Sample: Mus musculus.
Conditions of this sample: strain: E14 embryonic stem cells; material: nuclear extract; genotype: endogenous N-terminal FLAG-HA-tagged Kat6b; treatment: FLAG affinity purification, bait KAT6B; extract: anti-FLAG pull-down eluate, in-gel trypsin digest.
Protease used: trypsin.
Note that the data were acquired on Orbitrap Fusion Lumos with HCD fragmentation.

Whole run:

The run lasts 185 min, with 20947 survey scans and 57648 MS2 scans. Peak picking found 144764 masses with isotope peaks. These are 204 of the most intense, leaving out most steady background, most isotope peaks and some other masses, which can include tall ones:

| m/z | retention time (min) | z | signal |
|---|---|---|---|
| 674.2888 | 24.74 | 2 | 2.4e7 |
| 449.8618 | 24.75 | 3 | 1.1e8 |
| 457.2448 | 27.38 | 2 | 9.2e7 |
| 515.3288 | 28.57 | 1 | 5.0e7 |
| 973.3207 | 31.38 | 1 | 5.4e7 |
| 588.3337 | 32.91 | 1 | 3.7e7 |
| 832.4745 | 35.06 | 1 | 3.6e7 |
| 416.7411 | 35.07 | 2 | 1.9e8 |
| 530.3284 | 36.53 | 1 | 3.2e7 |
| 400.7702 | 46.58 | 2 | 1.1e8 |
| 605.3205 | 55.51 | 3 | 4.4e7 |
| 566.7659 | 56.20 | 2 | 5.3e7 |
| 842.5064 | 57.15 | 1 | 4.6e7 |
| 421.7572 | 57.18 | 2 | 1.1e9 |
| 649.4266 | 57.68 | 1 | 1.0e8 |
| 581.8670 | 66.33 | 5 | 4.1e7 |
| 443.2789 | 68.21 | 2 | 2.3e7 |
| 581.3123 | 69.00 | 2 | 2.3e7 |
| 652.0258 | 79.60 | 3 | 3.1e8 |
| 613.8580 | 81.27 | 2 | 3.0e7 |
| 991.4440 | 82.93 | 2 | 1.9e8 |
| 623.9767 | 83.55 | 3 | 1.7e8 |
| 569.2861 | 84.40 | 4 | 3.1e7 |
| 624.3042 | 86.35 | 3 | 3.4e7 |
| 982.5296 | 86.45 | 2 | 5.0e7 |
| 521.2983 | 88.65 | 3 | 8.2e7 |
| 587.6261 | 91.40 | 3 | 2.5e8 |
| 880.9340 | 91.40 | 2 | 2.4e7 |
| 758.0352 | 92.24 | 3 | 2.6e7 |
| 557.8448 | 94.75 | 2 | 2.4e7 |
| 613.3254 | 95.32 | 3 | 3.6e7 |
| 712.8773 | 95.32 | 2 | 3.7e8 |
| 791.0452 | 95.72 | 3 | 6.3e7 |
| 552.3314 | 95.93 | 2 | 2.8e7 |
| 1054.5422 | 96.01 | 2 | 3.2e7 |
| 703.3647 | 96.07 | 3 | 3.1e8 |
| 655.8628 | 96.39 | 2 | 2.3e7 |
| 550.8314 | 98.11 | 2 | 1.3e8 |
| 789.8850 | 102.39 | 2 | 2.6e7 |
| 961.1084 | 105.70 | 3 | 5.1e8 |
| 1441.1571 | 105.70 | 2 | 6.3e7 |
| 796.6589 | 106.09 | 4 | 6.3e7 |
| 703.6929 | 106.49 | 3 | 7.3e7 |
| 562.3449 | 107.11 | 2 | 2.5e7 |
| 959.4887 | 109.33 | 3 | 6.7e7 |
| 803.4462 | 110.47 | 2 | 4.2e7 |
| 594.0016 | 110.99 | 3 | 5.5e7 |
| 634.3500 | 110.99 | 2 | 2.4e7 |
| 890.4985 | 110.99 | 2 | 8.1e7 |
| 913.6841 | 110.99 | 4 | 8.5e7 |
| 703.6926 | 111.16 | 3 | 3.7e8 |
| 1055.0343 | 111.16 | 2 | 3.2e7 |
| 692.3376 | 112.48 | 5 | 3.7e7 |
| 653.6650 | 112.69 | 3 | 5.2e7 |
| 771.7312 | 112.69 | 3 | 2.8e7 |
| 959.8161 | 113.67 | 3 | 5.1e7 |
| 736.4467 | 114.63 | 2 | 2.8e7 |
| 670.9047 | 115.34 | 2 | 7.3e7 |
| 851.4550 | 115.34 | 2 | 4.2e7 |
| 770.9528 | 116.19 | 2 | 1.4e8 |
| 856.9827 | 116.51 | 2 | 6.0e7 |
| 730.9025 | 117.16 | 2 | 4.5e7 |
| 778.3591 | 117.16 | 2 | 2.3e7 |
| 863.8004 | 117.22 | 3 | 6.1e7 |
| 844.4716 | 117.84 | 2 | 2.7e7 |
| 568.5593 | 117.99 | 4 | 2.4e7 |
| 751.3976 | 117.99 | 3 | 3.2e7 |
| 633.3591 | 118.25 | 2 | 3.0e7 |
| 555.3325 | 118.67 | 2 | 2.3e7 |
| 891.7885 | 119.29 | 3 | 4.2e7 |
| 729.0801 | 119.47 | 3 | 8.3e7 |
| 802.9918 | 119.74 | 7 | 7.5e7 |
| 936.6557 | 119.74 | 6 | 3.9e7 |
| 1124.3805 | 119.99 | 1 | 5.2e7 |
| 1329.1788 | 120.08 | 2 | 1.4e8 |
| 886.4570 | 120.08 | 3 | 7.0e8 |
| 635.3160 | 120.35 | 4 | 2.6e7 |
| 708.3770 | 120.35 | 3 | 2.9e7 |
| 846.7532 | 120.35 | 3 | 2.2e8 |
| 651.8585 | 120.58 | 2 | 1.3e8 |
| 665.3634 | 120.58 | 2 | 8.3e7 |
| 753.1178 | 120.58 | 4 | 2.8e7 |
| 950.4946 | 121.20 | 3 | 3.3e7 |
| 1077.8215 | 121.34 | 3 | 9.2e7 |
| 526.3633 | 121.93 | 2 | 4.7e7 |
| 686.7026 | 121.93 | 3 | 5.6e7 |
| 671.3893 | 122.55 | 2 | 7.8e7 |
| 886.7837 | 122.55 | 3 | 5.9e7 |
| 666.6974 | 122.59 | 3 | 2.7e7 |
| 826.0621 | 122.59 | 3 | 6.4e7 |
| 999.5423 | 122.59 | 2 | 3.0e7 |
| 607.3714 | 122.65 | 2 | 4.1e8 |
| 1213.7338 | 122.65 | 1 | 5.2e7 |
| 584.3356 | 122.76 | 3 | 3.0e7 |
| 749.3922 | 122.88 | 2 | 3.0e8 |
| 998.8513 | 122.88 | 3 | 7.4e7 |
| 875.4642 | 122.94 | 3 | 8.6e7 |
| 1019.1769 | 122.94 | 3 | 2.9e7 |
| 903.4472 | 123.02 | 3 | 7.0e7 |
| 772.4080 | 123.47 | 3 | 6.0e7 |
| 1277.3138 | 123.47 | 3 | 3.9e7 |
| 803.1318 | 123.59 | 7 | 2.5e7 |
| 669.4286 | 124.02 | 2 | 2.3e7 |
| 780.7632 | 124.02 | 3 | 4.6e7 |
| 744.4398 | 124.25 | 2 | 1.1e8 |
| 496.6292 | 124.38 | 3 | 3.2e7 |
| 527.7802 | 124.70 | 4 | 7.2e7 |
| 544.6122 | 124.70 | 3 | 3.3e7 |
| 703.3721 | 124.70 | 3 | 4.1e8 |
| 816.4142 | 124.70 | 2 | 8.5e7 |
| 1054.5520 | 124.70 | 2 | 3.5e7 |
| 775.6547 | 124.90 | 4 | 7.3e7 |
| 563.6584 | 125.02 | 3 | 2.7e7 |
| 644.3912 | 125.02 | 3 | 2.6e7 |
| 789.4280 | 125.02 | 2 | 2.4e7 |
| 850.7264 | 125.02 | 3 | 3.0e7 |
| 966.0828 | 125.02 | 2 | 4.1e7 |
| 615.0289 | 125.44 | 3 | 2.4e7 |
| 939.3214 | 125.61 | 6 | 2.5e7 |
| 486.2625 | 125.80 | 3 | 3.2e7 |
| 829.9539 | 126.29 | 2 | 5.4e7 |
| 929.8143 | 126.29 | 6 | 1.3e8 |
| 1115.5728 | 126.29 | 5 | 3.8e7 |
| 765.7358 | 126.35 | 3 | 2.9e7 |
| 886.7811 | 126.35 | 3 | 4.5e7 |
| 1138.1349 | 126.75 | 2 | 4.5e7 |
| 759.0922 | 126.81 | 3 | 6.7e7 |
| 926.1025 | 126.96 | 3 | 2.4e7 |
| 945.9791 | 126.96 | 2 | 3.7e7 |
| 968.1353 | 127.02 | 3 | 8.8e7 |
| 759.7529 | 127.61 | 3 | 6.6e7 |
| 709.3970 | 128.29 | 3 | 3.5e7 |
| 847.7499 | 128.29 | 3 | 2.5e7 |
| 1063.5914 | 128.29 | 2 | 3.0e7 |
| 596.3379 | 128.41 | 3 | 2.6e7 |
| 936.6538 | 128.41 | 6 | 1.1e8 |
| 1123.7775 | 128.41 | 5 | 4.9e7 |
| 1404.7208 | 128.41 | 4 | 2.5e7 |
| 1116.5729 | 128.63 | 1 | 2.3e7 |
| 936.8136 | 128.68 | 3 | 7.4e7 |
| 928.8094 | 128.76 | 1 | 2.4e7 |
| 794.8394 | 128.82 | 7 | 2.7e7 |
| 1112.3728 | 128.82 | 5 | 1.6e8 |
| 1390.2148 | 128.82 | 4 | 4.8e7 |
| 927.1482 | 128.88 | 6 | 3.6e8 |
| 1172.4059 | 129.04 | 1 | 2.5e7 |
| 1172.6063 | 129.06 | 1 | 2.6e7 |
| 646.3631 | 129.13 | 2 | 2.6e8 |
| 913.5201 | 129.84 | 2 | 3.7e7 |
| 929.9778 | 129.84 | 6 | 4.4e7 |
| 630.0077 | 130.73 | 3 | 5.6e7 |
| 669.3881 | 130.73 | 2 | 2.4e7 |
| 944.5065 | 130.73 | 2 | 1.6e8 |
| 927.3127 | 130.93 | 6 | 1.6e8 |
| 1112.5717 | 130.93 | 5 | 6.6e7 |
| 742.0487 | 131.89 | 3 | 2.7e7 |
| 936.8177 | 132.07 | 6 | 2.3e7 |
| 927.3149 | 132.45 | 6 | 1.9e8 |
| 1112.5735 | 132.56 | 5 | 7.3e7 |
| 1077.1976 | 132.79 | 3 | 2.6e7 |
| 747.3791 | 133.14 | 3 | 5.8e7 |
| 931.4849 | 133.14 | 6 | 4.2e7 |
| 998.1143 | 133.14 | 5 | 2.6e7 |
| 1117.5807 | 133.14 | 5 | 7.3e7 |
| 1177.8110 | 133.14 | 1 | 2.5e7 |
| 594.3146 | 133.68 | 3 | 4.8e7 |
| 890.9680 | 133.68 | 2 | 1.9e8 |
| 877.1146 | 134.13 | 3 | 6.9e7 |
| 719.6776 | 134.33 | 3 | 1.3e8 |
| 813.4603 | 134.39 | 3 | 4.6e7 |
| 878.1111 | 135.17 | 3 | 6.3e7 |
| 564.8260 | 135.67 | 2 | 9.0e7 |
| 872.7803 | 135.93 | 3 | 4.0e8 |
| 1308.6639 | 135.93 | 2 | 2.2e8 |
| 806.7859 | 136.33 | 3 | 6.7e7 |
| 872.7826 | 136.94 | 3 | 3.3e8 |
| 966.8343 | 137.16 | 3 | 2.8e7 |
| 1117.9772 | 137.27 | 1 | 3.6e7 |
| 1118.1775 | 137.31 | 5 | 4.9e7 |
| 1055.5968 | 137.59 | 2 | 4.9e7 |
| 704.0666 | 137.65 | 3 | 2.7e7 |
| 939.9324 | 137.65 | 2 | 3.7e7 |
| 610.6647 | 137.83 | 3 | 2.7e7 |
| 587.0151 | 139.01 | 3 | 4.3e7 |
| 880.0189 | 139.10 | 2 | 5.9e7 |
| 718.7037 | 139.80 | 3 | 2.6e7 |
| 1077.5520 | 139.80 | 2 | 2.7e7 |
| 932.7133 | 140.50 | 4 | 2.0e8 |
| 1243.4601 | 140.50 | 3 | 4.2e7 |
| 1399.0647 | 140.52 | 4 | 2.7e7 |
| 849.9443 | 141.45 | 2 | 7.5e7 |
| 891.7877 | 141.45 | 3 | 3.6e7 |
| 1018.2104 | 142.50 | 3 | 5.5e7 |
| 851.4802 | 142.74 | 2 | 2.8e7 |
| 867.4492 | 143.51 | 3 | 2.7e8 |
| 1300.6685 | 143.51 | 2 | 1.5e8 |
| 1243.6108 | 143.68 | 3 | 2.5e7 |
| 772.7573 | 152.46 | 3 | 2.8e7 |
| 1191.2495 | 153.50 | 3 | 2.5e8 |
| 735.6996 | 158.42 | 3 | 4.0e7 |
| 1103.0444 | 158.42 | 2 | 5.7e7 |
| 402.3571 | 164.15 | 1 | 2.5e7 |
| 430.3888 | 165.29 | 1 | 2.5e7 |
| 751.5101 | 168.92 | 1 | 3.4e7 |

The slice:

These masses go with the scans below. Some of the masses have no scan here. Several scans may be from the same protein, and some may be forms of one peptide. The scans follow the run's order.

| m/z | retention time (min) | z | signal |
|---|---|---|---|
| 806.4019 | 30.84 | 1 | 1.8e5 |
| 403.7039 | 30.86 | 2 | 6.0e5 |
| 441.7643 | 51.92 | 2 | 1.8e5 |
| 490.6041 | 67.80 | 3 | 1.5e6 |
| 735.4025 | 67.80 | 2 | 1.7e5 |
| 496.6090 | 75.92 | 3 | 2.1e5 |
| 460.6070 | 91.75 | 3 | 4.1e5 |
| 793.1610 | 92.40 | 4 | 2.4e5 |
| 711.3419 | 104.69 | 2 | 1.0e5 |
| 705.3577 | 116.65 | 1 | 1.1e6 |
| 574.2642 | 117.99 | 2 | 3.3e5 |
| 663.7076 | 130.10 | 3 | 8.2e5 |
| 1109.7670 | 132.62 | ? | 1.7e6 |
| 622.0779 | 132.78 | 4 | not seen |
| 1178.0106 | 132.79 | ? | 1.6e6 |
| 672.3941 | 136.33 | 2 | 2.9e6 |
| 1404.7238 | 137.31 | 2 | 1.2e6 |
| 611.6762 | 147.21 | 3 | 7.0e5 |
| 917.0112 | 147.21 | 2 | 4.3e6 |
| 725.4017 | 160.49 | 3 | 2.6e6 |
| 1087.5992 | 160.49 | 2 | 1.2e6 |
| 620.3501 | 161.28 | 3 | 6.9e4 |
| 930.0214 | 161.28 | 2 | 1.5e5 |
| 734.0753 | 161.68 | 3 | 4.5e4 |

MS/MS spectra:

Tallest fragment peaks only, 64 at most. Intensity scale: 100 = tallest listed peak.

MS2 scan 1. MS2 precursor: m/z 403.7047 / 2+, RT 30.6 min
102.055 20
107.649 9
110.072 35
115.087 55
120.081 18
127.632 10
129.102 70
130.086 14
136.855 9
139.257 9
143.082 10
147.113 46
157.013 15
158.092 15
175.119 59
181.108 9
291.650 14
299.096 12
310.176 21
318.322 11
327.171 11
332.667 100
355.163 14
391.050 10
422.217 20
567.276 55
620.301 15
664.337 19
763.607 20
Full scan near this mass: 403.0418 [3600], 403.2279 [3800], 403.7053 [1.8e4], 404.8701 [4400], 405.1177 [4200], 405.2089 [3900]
Ranking:
#1 AAPGAEYK (0.98)
Protein: RRP12-like protein (Rrp12, Q6P5B0)
What each peak is: Imm-E = 102.06; a2 = 115.09; y1-H2O = 129.10; y1-NH3 = 130.09; b2 = 143.08; y1 = 147.11; y2 = 310.18; y6^2+ = 332.67; internal-PGAE = 355.16; y5 = 567.28

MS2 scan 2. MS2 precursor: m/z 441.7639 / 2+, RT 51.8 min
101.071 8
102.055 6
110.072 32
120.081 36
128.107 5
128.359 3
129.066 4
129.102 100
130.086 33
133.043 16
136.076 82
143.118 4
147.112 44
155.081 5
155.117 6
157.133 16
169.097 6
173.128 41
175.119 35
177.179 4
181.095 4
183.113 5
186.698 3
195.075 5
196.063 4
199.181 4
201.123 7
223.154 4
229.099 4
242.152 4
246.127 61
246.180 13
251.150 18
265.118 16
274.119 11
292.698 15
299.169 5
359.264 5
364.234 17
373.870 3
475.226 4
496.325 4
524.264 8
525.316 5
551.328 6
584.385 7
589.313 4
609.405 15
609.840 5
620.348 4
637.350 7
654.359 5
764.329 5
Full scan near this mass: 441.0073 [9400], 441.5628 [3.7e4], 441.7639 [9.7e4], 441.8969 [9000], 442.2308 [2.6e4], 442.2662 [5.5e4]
Ranking:
#1 C[Carbamidomethyl]LIHIVK (0.99)
Protein: RRP12-like protein (Rrp12, Q6P5B0)
What each peak is: Imm-H = 110.07; y1-H2O = 129.10; y1-NH3 = 130.09; a1 = 133.04; y1 = 147.11; a2 = 246.13; y2 = 246.18; b2 = 274.12; y3 = 359.26; internal-LIH = 364.23; y4 = 496.33; b4 = 524.26; y5 = 609.41; b5 = 637.35

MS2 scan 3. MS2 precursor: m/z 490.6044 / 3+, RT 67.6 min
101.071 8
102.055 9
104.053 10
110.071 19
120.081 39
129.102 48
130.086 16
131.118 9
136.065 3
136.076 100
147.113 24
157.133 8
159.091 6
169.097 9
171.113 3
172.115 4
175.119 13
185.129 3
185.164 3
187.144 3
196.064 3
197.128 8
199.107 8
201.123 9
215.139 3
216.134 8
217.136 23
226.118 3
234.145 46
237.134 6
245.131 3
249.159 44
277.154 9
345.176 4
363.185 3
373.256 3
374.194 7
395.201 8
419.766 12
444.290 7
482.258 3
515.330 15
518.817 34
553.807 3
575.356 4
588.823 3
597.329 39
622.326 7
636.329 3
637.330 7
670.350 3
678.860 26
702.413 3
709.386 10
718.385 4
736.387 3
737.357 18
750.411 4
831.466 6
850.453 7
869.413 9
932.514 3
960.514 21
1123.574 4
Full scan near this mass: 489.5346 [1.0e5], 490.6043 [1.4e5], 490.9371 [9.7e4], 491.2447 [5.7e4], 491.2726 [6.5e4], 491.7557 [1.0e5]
Ranking:
#1 LYSTIRPYLESK (0.99)
Protein: RRP12-like protein (Rrp12, Q6P5B0)
What each peak is: Imm-E = 102.06; y1-H2O = 129.10; y1-NH3 = 130.09; Imm-Y = 136.08; y1 = 147.11; internal-TI-CO = 187.14; internal-TI-H2O = 197.13; internal-TI = 215.14; y2-H2O = 216.13; y2 = 234.15; a2 = 249.16; b2 = 277.15; y3-H2O = 345.18; y3 = 363.19; y9^2+ = 553.81; y10^2+ = 597.33; y11-NH3^2+ = 670.35; y11^2+ = 678.86; y6 = 736.39; b7 = 831.47

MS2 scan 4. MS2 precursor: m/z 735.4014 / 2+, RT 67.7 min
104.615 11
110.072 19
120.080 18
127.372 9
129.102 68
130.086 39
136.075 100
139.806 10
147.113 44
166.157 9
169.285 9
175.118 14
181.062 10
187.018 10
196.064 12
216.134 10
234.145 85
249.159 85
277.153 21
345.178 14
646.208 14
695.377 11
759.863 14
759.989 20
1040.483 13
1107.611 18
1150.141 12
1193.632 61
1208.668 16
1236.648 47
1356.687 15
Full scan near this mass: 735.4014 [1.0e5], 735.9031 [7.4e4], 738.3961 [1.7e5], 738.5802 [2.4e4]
Same neutral mass as scan 3, at another charge and at about the same time. Recurring here: that scan's b2, y1 and y2.
Ranking:
#1 LYSTIRPYLESK (0.90)
Protein: RRP12-like protein (Rrp12, Q6P5B0)
What each peak is: y1-H2O = 129.10; y1-NH3 = 130.09; Imm-Y = 136.08; y1 = 147.11; y2-H2O = 216.13; y2 = 234.15; a2 = 249.16; b2 = 277.15; y3-H2O = 345.18; b9 = 1107.61; y10 = 1193.63; b10 = 1236.65; y11 = 1356.69

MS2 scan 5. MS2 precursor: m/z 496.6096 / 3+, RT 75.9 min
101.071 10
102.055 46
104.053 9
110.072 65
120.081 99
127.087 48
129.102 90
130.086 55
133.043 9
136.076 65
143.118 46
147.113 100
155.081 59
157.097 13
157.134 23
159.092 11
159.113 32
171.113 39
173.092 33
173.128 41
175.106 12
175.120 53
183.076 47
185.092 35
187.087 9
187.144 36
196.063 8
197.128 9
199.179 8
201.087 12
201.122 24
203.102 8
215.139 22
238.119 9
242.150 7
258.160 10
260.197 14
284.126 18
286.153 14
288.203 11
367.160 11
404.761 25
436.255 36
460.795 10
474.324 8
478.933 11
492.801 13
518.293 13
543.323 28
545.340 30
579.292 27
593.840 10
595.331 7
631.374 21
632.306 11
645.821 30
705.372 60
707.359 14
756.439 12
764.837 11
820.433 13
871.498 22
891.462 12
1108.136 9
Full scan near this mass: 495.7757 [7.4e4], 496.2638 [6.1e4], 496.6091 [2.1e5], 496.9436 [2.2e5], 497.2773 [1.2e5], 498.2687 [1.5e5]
Ranking:
#1 EATTTLHM[Oxidation]LTLLK (0.99)
Protein: RRP12-like protein (Rrp12, Q6P5B0)
What each peak is: a1 = 102.06; Imm-M = 104.05; Imm-H = 110.07; y1-H2O = 129.10; y1-NH3 = 130.09; y1 = 147.11; a2 = 173.09; b2-H2O = 183.08; y3^2+ = 187.14; b2 = 201.09; y2 = 260.20; b3-H2O = 284.13; y7^2+ = 436.26; y4 = 474.32; y8^2+ = 492.80; y9^2+ = 543.32; y10^2+ = 593.84; y7 = 871.50

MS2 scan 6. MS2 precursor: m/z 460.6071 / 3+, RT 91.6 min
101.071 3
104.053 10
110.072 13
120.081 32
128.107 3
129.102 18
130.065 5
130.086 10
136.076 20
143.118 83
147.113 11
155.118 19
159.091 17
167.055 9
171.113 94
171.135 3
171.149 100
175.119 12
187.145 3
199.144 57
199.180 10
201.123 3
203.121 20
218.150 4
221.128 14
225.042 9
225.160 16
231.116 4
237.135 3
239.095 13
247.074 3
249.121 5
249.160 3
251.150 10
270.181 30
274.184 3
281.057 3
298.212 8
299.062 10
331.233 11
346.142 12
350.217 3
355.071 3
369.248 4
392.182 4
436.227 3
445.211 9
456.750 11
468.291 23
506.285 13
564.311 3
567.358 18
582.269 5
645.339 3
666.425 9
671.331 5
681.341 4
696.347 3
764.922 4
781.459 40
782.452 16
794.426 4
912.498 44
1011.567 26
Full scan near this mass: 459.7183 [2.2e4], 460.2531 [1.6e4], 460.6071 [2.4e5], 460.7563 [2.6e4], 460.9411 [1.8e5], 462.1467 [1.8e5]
Ranking:
#1 VAVVVMDVVHLAK (0.99)
Protein: RRP12-like protein (Rrp12, Q6P5B0)
What each peak is: Imm-M = 104.05; Imm-H = 110.07; y1-H2O = 129.10; y1-NH3 = 130.09; a2 = 143.12; y1 = 147.11; b2 = 171.11; internal-VV-CO = 171.15; internal-VV = 199.14; y2-NH3 = 201.12; internal-VM-CO = 203.12; y2 = 218.15; internal-VM = 231.12; internal-VH = 237.14; internal-MD = 247.07; internal-HL = 251.15; b3 = 270.18; internal-VVV = 298.21; y3 = 331.23; internal-VMD = 346.14; internal-VHL = 350.22; b4 = 369.25; internal-VVMD = 445.21; y8^2+ = 456.75; y4 = 468.29; y9^2+ = 506.29; y5 = 567.36; y6 = 666.43; y7 = 781.46; y8 = 912.50; y9 = 1011.57

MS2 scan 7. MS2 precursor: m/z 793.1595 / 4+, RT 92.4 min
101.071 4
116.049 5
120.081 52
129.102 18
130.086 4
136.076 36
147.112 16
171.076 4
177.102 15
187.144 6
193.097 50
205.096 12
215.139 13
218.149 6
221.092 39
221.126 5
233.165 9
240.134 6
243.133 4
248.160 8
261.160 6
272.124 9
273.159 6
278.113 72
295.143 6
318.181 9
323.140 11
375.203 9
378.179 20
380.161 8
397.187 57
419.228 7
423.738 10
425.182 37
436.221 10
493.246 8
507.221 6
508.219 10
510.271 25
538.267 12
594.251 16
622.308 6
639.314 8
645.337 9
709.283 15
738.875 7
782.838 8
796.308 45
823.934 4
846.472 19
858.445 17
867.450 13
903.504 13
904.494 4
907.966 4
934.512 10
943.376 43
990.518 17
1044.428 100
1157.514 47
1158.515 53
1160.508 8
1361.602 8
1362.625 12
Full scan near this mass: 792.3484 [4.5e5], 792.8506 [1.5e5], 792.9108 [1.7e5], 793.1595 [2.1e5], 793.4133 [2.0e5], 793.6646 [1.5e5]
Ranking:
#1 EILKEC[Carbamidomethyl]VAPHIADIGSVTSSASGPPQYITK via the M+1 peak (0.90)
Protein: RRP12-like protein (Rrp12, Q6P5B0)
What each peak is: Imm-Q = 101.07; y1-H2O = 129.10; y1-NH3 = 130.09; Imm-Y = 136.08; y1 = 147.11; a2 = 215.14; b2 = 243.13; y2 = 248.16; y7^2+ = 423.74; b18^3+ = 645.34; b13^2+ = 738.88; b15^2+ = 823.93; y7 = 846.47; b16-H2O^2+ = 858.45; b16^2+ = 867.45; y8 = 903.50; b17-H2O^2+ = 907.97; y9 = 990.52

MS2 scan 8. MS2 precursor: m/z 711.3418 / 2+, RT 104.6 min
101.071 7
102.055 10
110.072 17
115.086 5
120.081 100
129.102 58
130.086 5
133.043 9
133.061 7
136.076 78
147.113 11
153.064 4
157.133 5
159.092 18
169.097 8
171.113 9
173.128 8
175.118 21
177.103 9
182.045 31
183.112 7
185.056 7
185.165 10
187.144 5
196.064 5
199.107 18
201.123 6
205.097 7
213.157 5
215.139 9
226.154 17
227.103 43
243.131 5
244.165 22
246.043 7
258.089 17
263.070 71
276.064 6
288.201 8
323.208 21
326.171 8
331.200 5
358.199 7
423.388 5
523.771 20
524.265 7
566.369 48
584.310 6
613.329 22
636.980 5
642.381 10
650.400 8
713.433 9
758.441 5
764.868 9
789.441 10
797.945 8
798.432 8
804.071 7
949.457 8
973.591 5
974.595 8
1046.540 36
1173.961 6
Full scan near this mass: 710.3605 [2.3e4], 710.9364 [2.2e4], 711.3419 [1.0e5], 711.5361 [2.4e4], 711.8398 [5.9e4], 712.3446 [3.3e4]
Ranking:
#1 DM[Oxidation]LPC[Carbamidomethyl]FPEGLVK (0.90)
Protein: RRP12-like protein (Rrp12, Q6P5B0)
What each peak is: Imm-E = 102.06; Imm-F = 120.08; y1-H2O = 129.10; y1-NH3 = 130.09; Imm-C(cam) = 133.04; y1 = 147.11; b2 = 263.07; y9^2+ = 523.77; y6 = 642.38; y9 = 1046.54

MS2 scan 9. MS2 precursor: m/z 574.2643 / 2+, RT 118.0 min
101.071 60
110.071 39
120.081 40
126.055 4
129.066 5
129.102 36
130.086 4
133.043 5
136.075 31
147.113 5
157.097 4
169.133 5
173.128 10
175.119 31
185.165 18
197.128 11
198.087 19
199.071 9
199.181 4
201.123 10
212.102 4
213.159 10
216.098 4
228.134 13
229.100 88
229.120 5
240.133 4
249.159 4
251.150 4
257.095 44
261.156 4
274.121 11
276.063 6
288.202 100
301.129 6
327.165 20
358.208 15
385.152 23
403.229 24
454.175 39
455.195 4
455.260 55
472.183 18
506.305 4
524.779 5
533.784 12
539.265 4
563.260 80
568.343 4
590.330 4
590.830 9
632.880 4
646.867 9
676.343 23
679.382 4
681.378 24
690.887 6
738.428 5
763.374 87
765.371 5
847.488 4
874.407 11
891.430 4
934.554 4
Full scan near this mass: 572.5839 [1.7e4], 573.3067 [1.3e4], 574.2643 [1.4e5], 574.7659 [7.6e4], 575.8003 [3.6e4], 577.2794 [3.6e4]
Ranking:
#1 C[Pyro-carbamidomethyl]LQSLC[Carbamidomethyl]DLR (0.75)
Protein: RRP12-like protein (Rrp12, Q6P5B0), if the peptide is right
What each peak is: Imm-Q = 101.07; Imm-C(cam) = 133.04; internal-SL-CO = 173.13; y1 = 175.12; internal-QS-H2O = 198.09; internal-SL = 201.12; internal-QS = 216.10; a2 = 229.10; internal-DL = 229.12; b2 = 257.10; internal-LC[Carbamidomethyl] = 274.12; internal-C[Carbamidomethyl]D = 276.06; y2 = 288.20; b3 = 385.15; y3 = 403.23; b4-H2O = 454.18; b4 = 472.18; y4 = 563.26; y5 = 676.34; y6 = 763.37; y7-NH3 = 874.41; y7 = 891.43

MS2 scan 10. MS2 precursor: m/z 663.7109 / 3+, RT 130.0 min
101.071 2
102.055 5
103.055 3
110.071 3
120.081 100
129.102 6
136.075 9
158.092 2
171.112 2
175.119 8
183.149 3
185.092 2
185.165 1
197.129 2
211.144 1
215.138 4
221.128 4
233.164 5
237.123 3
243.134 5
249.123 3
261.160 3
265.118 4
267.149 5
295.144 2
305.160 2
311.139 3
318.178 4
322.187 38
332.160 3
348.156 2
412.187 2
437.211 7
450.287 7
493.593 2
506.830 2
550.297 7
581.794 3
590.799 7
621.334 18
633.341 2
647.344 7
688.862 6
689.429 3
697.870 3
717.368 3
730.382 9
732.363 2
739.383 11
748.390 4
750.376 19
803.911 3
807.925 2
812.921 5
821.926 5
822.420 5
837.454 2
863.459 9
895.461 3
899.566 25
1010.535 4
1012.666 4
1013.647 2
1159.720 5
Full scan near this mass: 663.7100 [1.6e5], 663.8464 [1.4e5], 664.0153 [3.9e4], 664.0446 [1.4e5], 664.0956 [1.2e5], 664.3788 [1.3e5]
Ranking:
#1 LGFFTTYFLPLATTLKR (0.90)
Protein: RRP12-like protein (Rrp12, Q6P5B0)
What each peak is: Imm-F = 120.08; Imm-Y = 136.08; y1-NH3 = 158.09; b2 = 171.11; y1 = 175.12; b3 = 318.18; internal-TYF = 412.19; y8^2+ = 450.29; y9^2+ = 506.83; y6 = 689.43; y8 = 899.57; y10 = 1159.72

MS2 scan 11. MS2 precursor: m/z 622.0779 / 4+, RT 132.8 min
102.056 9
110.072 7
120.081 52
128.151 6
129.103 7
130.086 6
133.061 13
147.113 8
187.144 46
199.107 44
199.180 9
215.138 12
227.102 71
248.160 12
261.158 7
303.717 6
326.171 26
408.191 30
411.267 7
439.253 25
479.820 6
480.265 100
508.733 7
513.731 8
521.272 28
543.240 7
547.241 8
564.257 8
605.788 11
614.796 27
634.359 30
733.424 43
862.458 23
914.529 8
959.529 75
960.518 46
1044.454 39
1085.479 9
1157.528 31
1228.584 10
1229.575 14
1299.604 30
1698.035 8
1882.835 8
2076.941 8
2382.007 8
Ranking:
#1 TLSAEHEEFIAALIPEVILC[Carbamidomethyl]TK via the M+1 peak (0.99)
Protein: RRP12-like protein (Rrp12, Q6P5B0)
What each peak is: Imm-E = 102.06; Imm-H = 110.07; Imm-F = 120.08; y1-H2O = 129.10; y1-NH3 = 130.09; y1 = 147.11; a2 = 187.14; internal-PE-CO = 199.11; b2 = 215.14; internal-PE = 227.10; y2 = 248.16; internal-FI = 261.16; internal-PEV = 326.17; y3 = 408.19; internal-IPEV = 439.25; y8^2+ = 480.27; b9-H2O^2+ = 513.73; y4 = 521.27; b11-H2O^2+ = 605.79; b11^2+ = 614.80; y5 = 634.36; y6 = 733.42; y7 = 862.46; y8 = 959.53; b9 = 1044.45; b10 = 1157.53; b11 = 1228.58; b12 = 1299.60

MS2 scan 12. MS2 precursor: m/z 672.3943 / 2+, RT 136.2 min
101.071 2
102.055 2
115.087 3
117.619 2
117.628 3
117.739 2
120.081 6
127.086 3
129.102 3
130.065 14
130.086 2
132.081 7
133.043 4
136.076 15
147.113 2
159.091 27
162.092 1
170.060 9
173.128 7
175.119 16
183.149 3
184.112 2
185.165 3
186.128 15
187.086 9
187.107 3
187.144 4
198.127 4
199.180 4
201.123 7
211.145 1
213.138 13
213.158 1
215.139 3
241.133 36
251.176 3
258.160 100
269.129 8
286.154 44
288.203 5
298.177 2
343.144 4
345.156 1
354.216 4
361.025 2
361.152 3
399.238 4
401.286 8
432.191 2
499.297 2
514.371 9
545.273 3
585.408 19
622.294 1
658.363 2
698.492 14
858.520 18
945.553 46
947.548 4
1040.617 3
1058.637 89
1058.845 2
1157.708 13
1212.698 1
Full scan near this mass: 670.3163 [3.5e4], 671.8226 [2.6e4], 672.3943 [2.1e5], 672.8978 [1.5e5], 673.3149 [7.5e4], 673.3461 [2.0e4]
Ranking:
#1 WVLSC[Carbamidomethyl]LAILLR (0.99)
Protein: RRP12-like protein (Rrp12, Q6P5B0)
What each peak is: Imm-C(cam) = 133.04; Imm-W = 159.09; internal-LS-CO = 173.13; y1 = 175.12; internal-VL-CO = 185.17; internal-LS = 201.12; internal-VL = 213.16; a2 = 258.16; b2 = 286.15; y2 = 288.20; internal-LSC[Carbamidomethyl]-H2O = 343.14; internal-C[Carbamidomethyl]LA = 345.16; internal-LSC[Carbamidomethyl] = 361.15; b3 = 399.24; y3 = 401.29; internal-SC[Carbamidomethyl]LA = 432.19; y4 = 514.37; y5 = 585.41; y6 = 698.49; y7 = 858.52; y8 = 945.55; y9 = 1058.64; y10 = 1157.71

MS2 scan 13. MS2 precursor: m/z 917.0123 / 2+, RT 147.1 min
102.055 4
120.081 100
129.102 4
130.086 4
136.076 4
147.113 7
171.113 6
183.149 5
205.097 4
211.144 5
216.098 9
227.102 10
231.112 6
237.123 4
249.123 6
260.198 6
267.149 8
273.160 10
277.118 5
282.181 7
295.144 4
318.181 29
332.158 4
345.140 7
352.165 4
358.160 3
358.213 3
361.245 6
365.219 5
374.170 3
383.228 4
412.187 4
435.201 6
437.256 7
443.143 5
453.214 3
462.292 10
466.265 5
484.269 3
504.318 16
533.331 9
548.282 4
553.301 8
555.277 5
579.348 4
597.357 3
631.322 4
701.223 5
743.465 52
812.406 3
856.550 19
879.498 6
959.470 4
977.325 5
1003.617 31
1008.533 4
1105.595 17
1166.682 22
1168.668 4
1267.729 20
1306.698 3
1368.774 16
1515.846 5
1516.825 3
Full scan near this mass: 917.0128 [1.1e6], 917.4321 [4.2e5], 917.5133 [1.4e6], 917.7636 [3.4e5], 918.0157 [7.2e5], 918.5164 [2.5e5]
Compared with scan 10, the neutral mass is about 156.10 Da lighter. Recurring here: scan 10's b2 and b3. Shifted by that mass: that scan's y6 to 533.33 (y5 here), y8 to 743.47 (y7 here), y10 to 1003.62 (y9 here).
Ranking:
#1 LGFFTTYFLPLATTLK (0.99)
Protein: RRP12-like protein (Rrp12, Q6P5B0)
What each peak is: Imm-F = 120.08; y1-H2O = 129.10; y1-NH3 = 130.09; Imm-Y = 136.08; y1 = 147.11; b2 = 171.11; internal-LP-CO = 183.15; internal-GF = 205.10; internal-LP = 211.14; internal-FT-H2O = 231.11; internal-FT = 249.12; y2 = 260.20; internal-FF-CO = 267.15; internal-PLA = 282.18; internal-FF = 295.14; b3 = 318.18; internal-GFF = 352.17; internal-FLP = 358.21; y3 = 361.25; internal-PLAT = 383.23; internal-TYF = 412.19; internal-GFFT = 453.21; y4 = 462.29; y5 = 533.33; b5-H2O = 548.28; internal-PLATTL = 597.36; y7 = 743.47; y8 = 856.55; b8-H2O = 959.47; y9 = 1003.62; y10 = 1166.68; y11 = 1267.73; y12 = 1368.77; y13 = 1515.85

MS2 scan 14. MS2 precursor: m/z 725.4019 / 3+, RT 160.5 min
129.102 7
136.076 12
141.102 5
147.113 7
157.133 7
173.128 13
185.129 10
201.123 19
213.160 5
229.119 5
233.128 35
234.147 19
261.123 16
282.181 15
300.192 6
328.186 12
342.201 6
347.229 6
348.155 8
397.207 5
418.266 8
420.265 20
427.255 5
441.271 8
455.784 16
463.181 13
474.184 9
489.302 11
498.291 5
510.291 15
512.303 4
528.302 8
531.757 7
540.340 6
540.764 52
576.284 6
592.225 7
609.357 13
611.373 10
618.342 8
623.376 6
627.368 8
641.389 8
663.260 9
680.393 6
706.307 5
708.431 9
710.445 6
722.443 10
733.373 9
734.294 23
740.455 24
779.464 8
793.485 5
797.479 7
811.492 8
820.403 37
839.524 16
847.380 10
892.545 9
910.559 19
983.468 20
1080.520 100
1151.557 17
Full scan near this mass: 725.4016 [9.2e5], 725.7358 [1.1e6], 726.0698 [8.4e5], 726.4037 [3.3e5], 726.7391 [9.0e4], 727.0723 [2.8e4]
Ranking:
#1 LSVLDLVVALAPYSDEAAISK (0.99)
Protein: RRP12-like protein (Rrp12, Q6P5B0)
What each peak is: y1-H2O = 129.10; Imm-Y = 136.08; y1 = 147.11; internal-AL-CO = 157.13; a2 = 173.13; internal-AL = 185.13; b2 = 201.12; internal-VL = 213.16; internal-LD = 229.12; internal-PY-CO = 233.13; y2 = 234.15; internal-PY = 261.12; b3-H2O = 282.18; b3 = 300.19; internal-VLD = 328.19; internal-LDL = 342.20; y3 = 347.23; internal-PYS = 348.16; y4 = 418.27; internal-DLVV = 427.26; internal-VLDL = 441.27; internal-PYSD = 463.18; y5 = 489.30; b5-H2O = 510.29; b5 = 528.30; y10-H2O^2+ = 531.76; y10^2+ = 540.76; y11^2+ = 576.28; internal-PYSDE = 592.23; y6 = 618.34; b6-H2O = 623.38; b6 = 641.39; internal-PYSDEA = 663.26; b7-H2O = 722.44; y7 = 733.37; b7 = 740.46; y8 = 820.40; b8 = 839.52; b9-H2O = 892.55; b9 = 910.56; y9 = 983.47; y10 = 1080.52; y11 = 1151.56

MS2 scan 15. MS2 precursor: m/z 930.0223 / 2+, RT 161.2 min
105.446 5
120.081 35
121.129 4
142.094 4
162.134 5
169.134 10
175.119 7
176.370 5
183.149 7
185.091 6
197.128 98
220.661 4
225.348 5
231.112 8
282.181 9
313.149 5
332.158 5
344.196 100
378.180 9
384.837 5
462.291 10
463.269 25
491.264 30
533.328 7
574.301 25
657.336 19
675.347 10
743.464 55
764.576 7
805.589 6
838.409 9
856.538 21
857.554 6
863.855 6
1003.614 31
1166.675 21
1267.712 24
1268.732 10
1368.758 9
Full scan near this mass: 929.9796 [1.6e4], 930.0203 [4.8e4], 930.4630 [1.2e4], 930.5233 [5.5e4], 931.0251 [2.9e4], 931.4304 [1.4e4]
Compared with scan 13, the neutral mass is about 26.02 Da heavier. Shared peaks include scan 13's y4, y5, y7, y8, y9, y10, y11 and y12. Moved by the same mass: scan 13's b2 to 197.13, b3 to 344.20.
Ranking:
#1 [Delta:H(2)C(2)]-LGFFTTYFLPLATTLK (0.90)
Protein: RRP12-like protein (Rrp12, Q6P5B0)
What each peak is: Imm-F = 120.08; a2 = 169.13; b2 = 197.13; internal-PLA = 282.18; b3 = 344.20; y4 = 462.29; a4 = 463.27; b4 = 491.26; y5 = 533.33; b5-H2O = 574.30; b6-H2O = 675.35; y7 = 743.46; b7-H2O = 838.41; y8 = 856.54; y9 = 1003.61; y10 = 1166.68; y11 = 1267.71; y12 = 1368.76

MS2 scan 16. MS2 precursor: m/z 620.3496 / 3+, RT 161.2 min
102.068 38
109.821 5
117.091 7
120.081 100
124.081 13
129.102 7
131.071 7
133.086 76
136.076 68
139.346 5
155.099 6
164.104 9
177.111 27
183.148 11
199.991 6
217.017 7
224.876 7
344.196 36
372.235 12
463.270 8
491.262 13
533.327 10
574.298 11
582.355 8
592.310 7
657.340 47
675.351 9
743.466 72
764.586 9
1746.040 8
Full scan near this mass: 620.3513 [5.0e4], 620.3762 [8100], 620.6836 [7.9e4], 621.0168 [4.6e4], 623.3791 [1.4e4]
Ranking:
#1 [Delta:H(2)C(2)]-LGFFTTYFLPLATTLK (0.40)
Protein: RRP12-like protein (Rrp12, Q6P5B0), if the peptide is right
What each peak is: Imm-F = 120.08; y1-H2O = 129.10; Imm-Y = 136.08; b3 = 344.20; y7^2+ = 372.24; a4 = 463.27; b4 = 491.26; y5 = 533.33; b5-H2O = 574.30; b5 = 592.31; b6-H2O = 675.35; y7 = 743.47

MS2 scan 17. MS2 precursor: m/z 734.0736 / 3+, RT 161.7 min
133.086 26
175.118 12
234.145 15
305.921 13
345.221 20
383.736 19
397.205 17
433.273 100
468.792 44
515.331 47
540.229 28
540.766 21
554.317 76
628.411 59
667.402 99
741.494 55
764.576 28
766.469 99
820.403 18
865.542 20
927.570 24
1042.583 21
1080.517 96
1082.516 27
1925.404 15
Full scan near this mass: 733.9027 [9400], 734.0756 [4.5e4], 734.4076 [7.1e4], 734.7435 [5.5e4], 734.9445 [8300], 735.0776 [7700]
Ranking:
#1 [Delta:H(2)C(2)]-LSVLDLVVALAPYSDEAAISK (0.25)
Protein: RRP12-like protein (Rrp12, Q6P5B0), if the peptide is right
What each peak is: y2 = 234.15; y10^2+ = 540.77; b5 = 554.32; b6 = 667.40; b7 = 766.47; y8 = 820.40; b8 = 865.54; y10 = 1080.52

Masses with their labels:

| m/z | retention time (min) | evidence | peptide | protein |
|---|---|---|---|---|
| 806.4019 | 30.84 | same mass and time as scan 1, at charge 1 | AAPGAEYK | Rrp12 |
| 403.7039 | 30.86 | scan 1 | AAPGAEYK | Rrp12 |
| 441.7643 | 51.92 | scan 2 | C[Carbamidomethyl]LIHIVK | Rrp12 |
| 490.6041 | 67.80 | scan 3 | LYSTIRPYLESK | Rrp12 |
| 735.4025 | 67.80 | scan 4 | LYSTIRPYLESK | Rrp12 |
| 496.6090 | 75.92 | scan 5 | EATTTLHM[Oxidation]LTLLK | Rrp12 |
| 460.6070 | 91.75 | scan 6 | VAVVVMDVVHLAK | Rrp12 |
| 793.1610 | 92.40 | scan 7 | EILKEC[Carbamidomethyl]VAPHIADIGSVTSSASGPPQYITK via the M+1 peak | Rrp12 |
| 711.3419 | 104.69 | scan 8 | DM[Oxidation]LPC[Carbamidomethyl]FPEGLVK | Rrp12 |
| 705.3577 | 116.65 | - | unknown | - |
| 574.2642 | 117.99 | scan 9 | C[Pyro-carbamidomethyl]LQSLC[Carbamidomethyl]DLR (uncertain) | Rrp12, if the peptide is right |
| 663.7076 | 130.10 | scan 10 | LGFFTTYFLPLATTLKR | Rrp12 |
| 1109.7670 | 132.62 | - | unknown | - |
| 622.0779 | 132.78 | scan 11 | TLSAEHEEFIAALIPEVILC[Carbamidomethyl]TK via the M+1 peak | Rrp12 |
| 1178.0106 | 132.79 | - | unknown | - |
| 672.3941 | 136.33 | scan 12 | WVLSC[Carbamidomethyl]LAILLR | Rrp12 |
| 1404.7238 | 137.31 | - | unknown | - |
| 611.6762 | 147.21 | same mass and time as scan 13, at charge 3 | LGFFTTYFLPLATTLK | Rrp12 |
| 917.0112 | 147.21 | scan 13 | LGFFTTYFLPLATTLK | Rrp12 |
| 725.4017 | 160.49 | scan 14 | LSVLDLVVALAPYSDEAAISK | Rrp12 |
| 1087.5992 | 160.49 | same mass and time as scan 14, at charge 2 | LSVLDLVVALAPYSDEAAISK | Rrp12 |
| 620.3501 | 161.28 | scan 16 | [Delta:H(2)C(2)]-LGFFTTYFLPLATTLK (only a guess) | Rrp12, if the peptide is right |
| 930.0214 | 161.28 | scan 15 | [Delta:H(2)C(2)]-LGFFTTYFLPLATTLK | Rrp12 |
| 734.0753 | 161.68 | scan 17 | [Delta:H(2)C(2)]-LSVLDLVVALAPYSDEAAISK (only a guess) | Rrp12, if the peptide is right |

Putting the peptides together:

- Scans 1, 2, 3, 4, 5, 6, 7, 8, 10, 11, 12, 13, 14 and 15: 12 peptides of RRP12-like protein (Rrp12, Q6P5B0). These scans cover residues 212-222, 301-325, 442-471, 583-599, 752-784, 840-868, 969-981 and 1224-1231 of its 1295 residues. Scans 9, 16 and 17 may belong here too.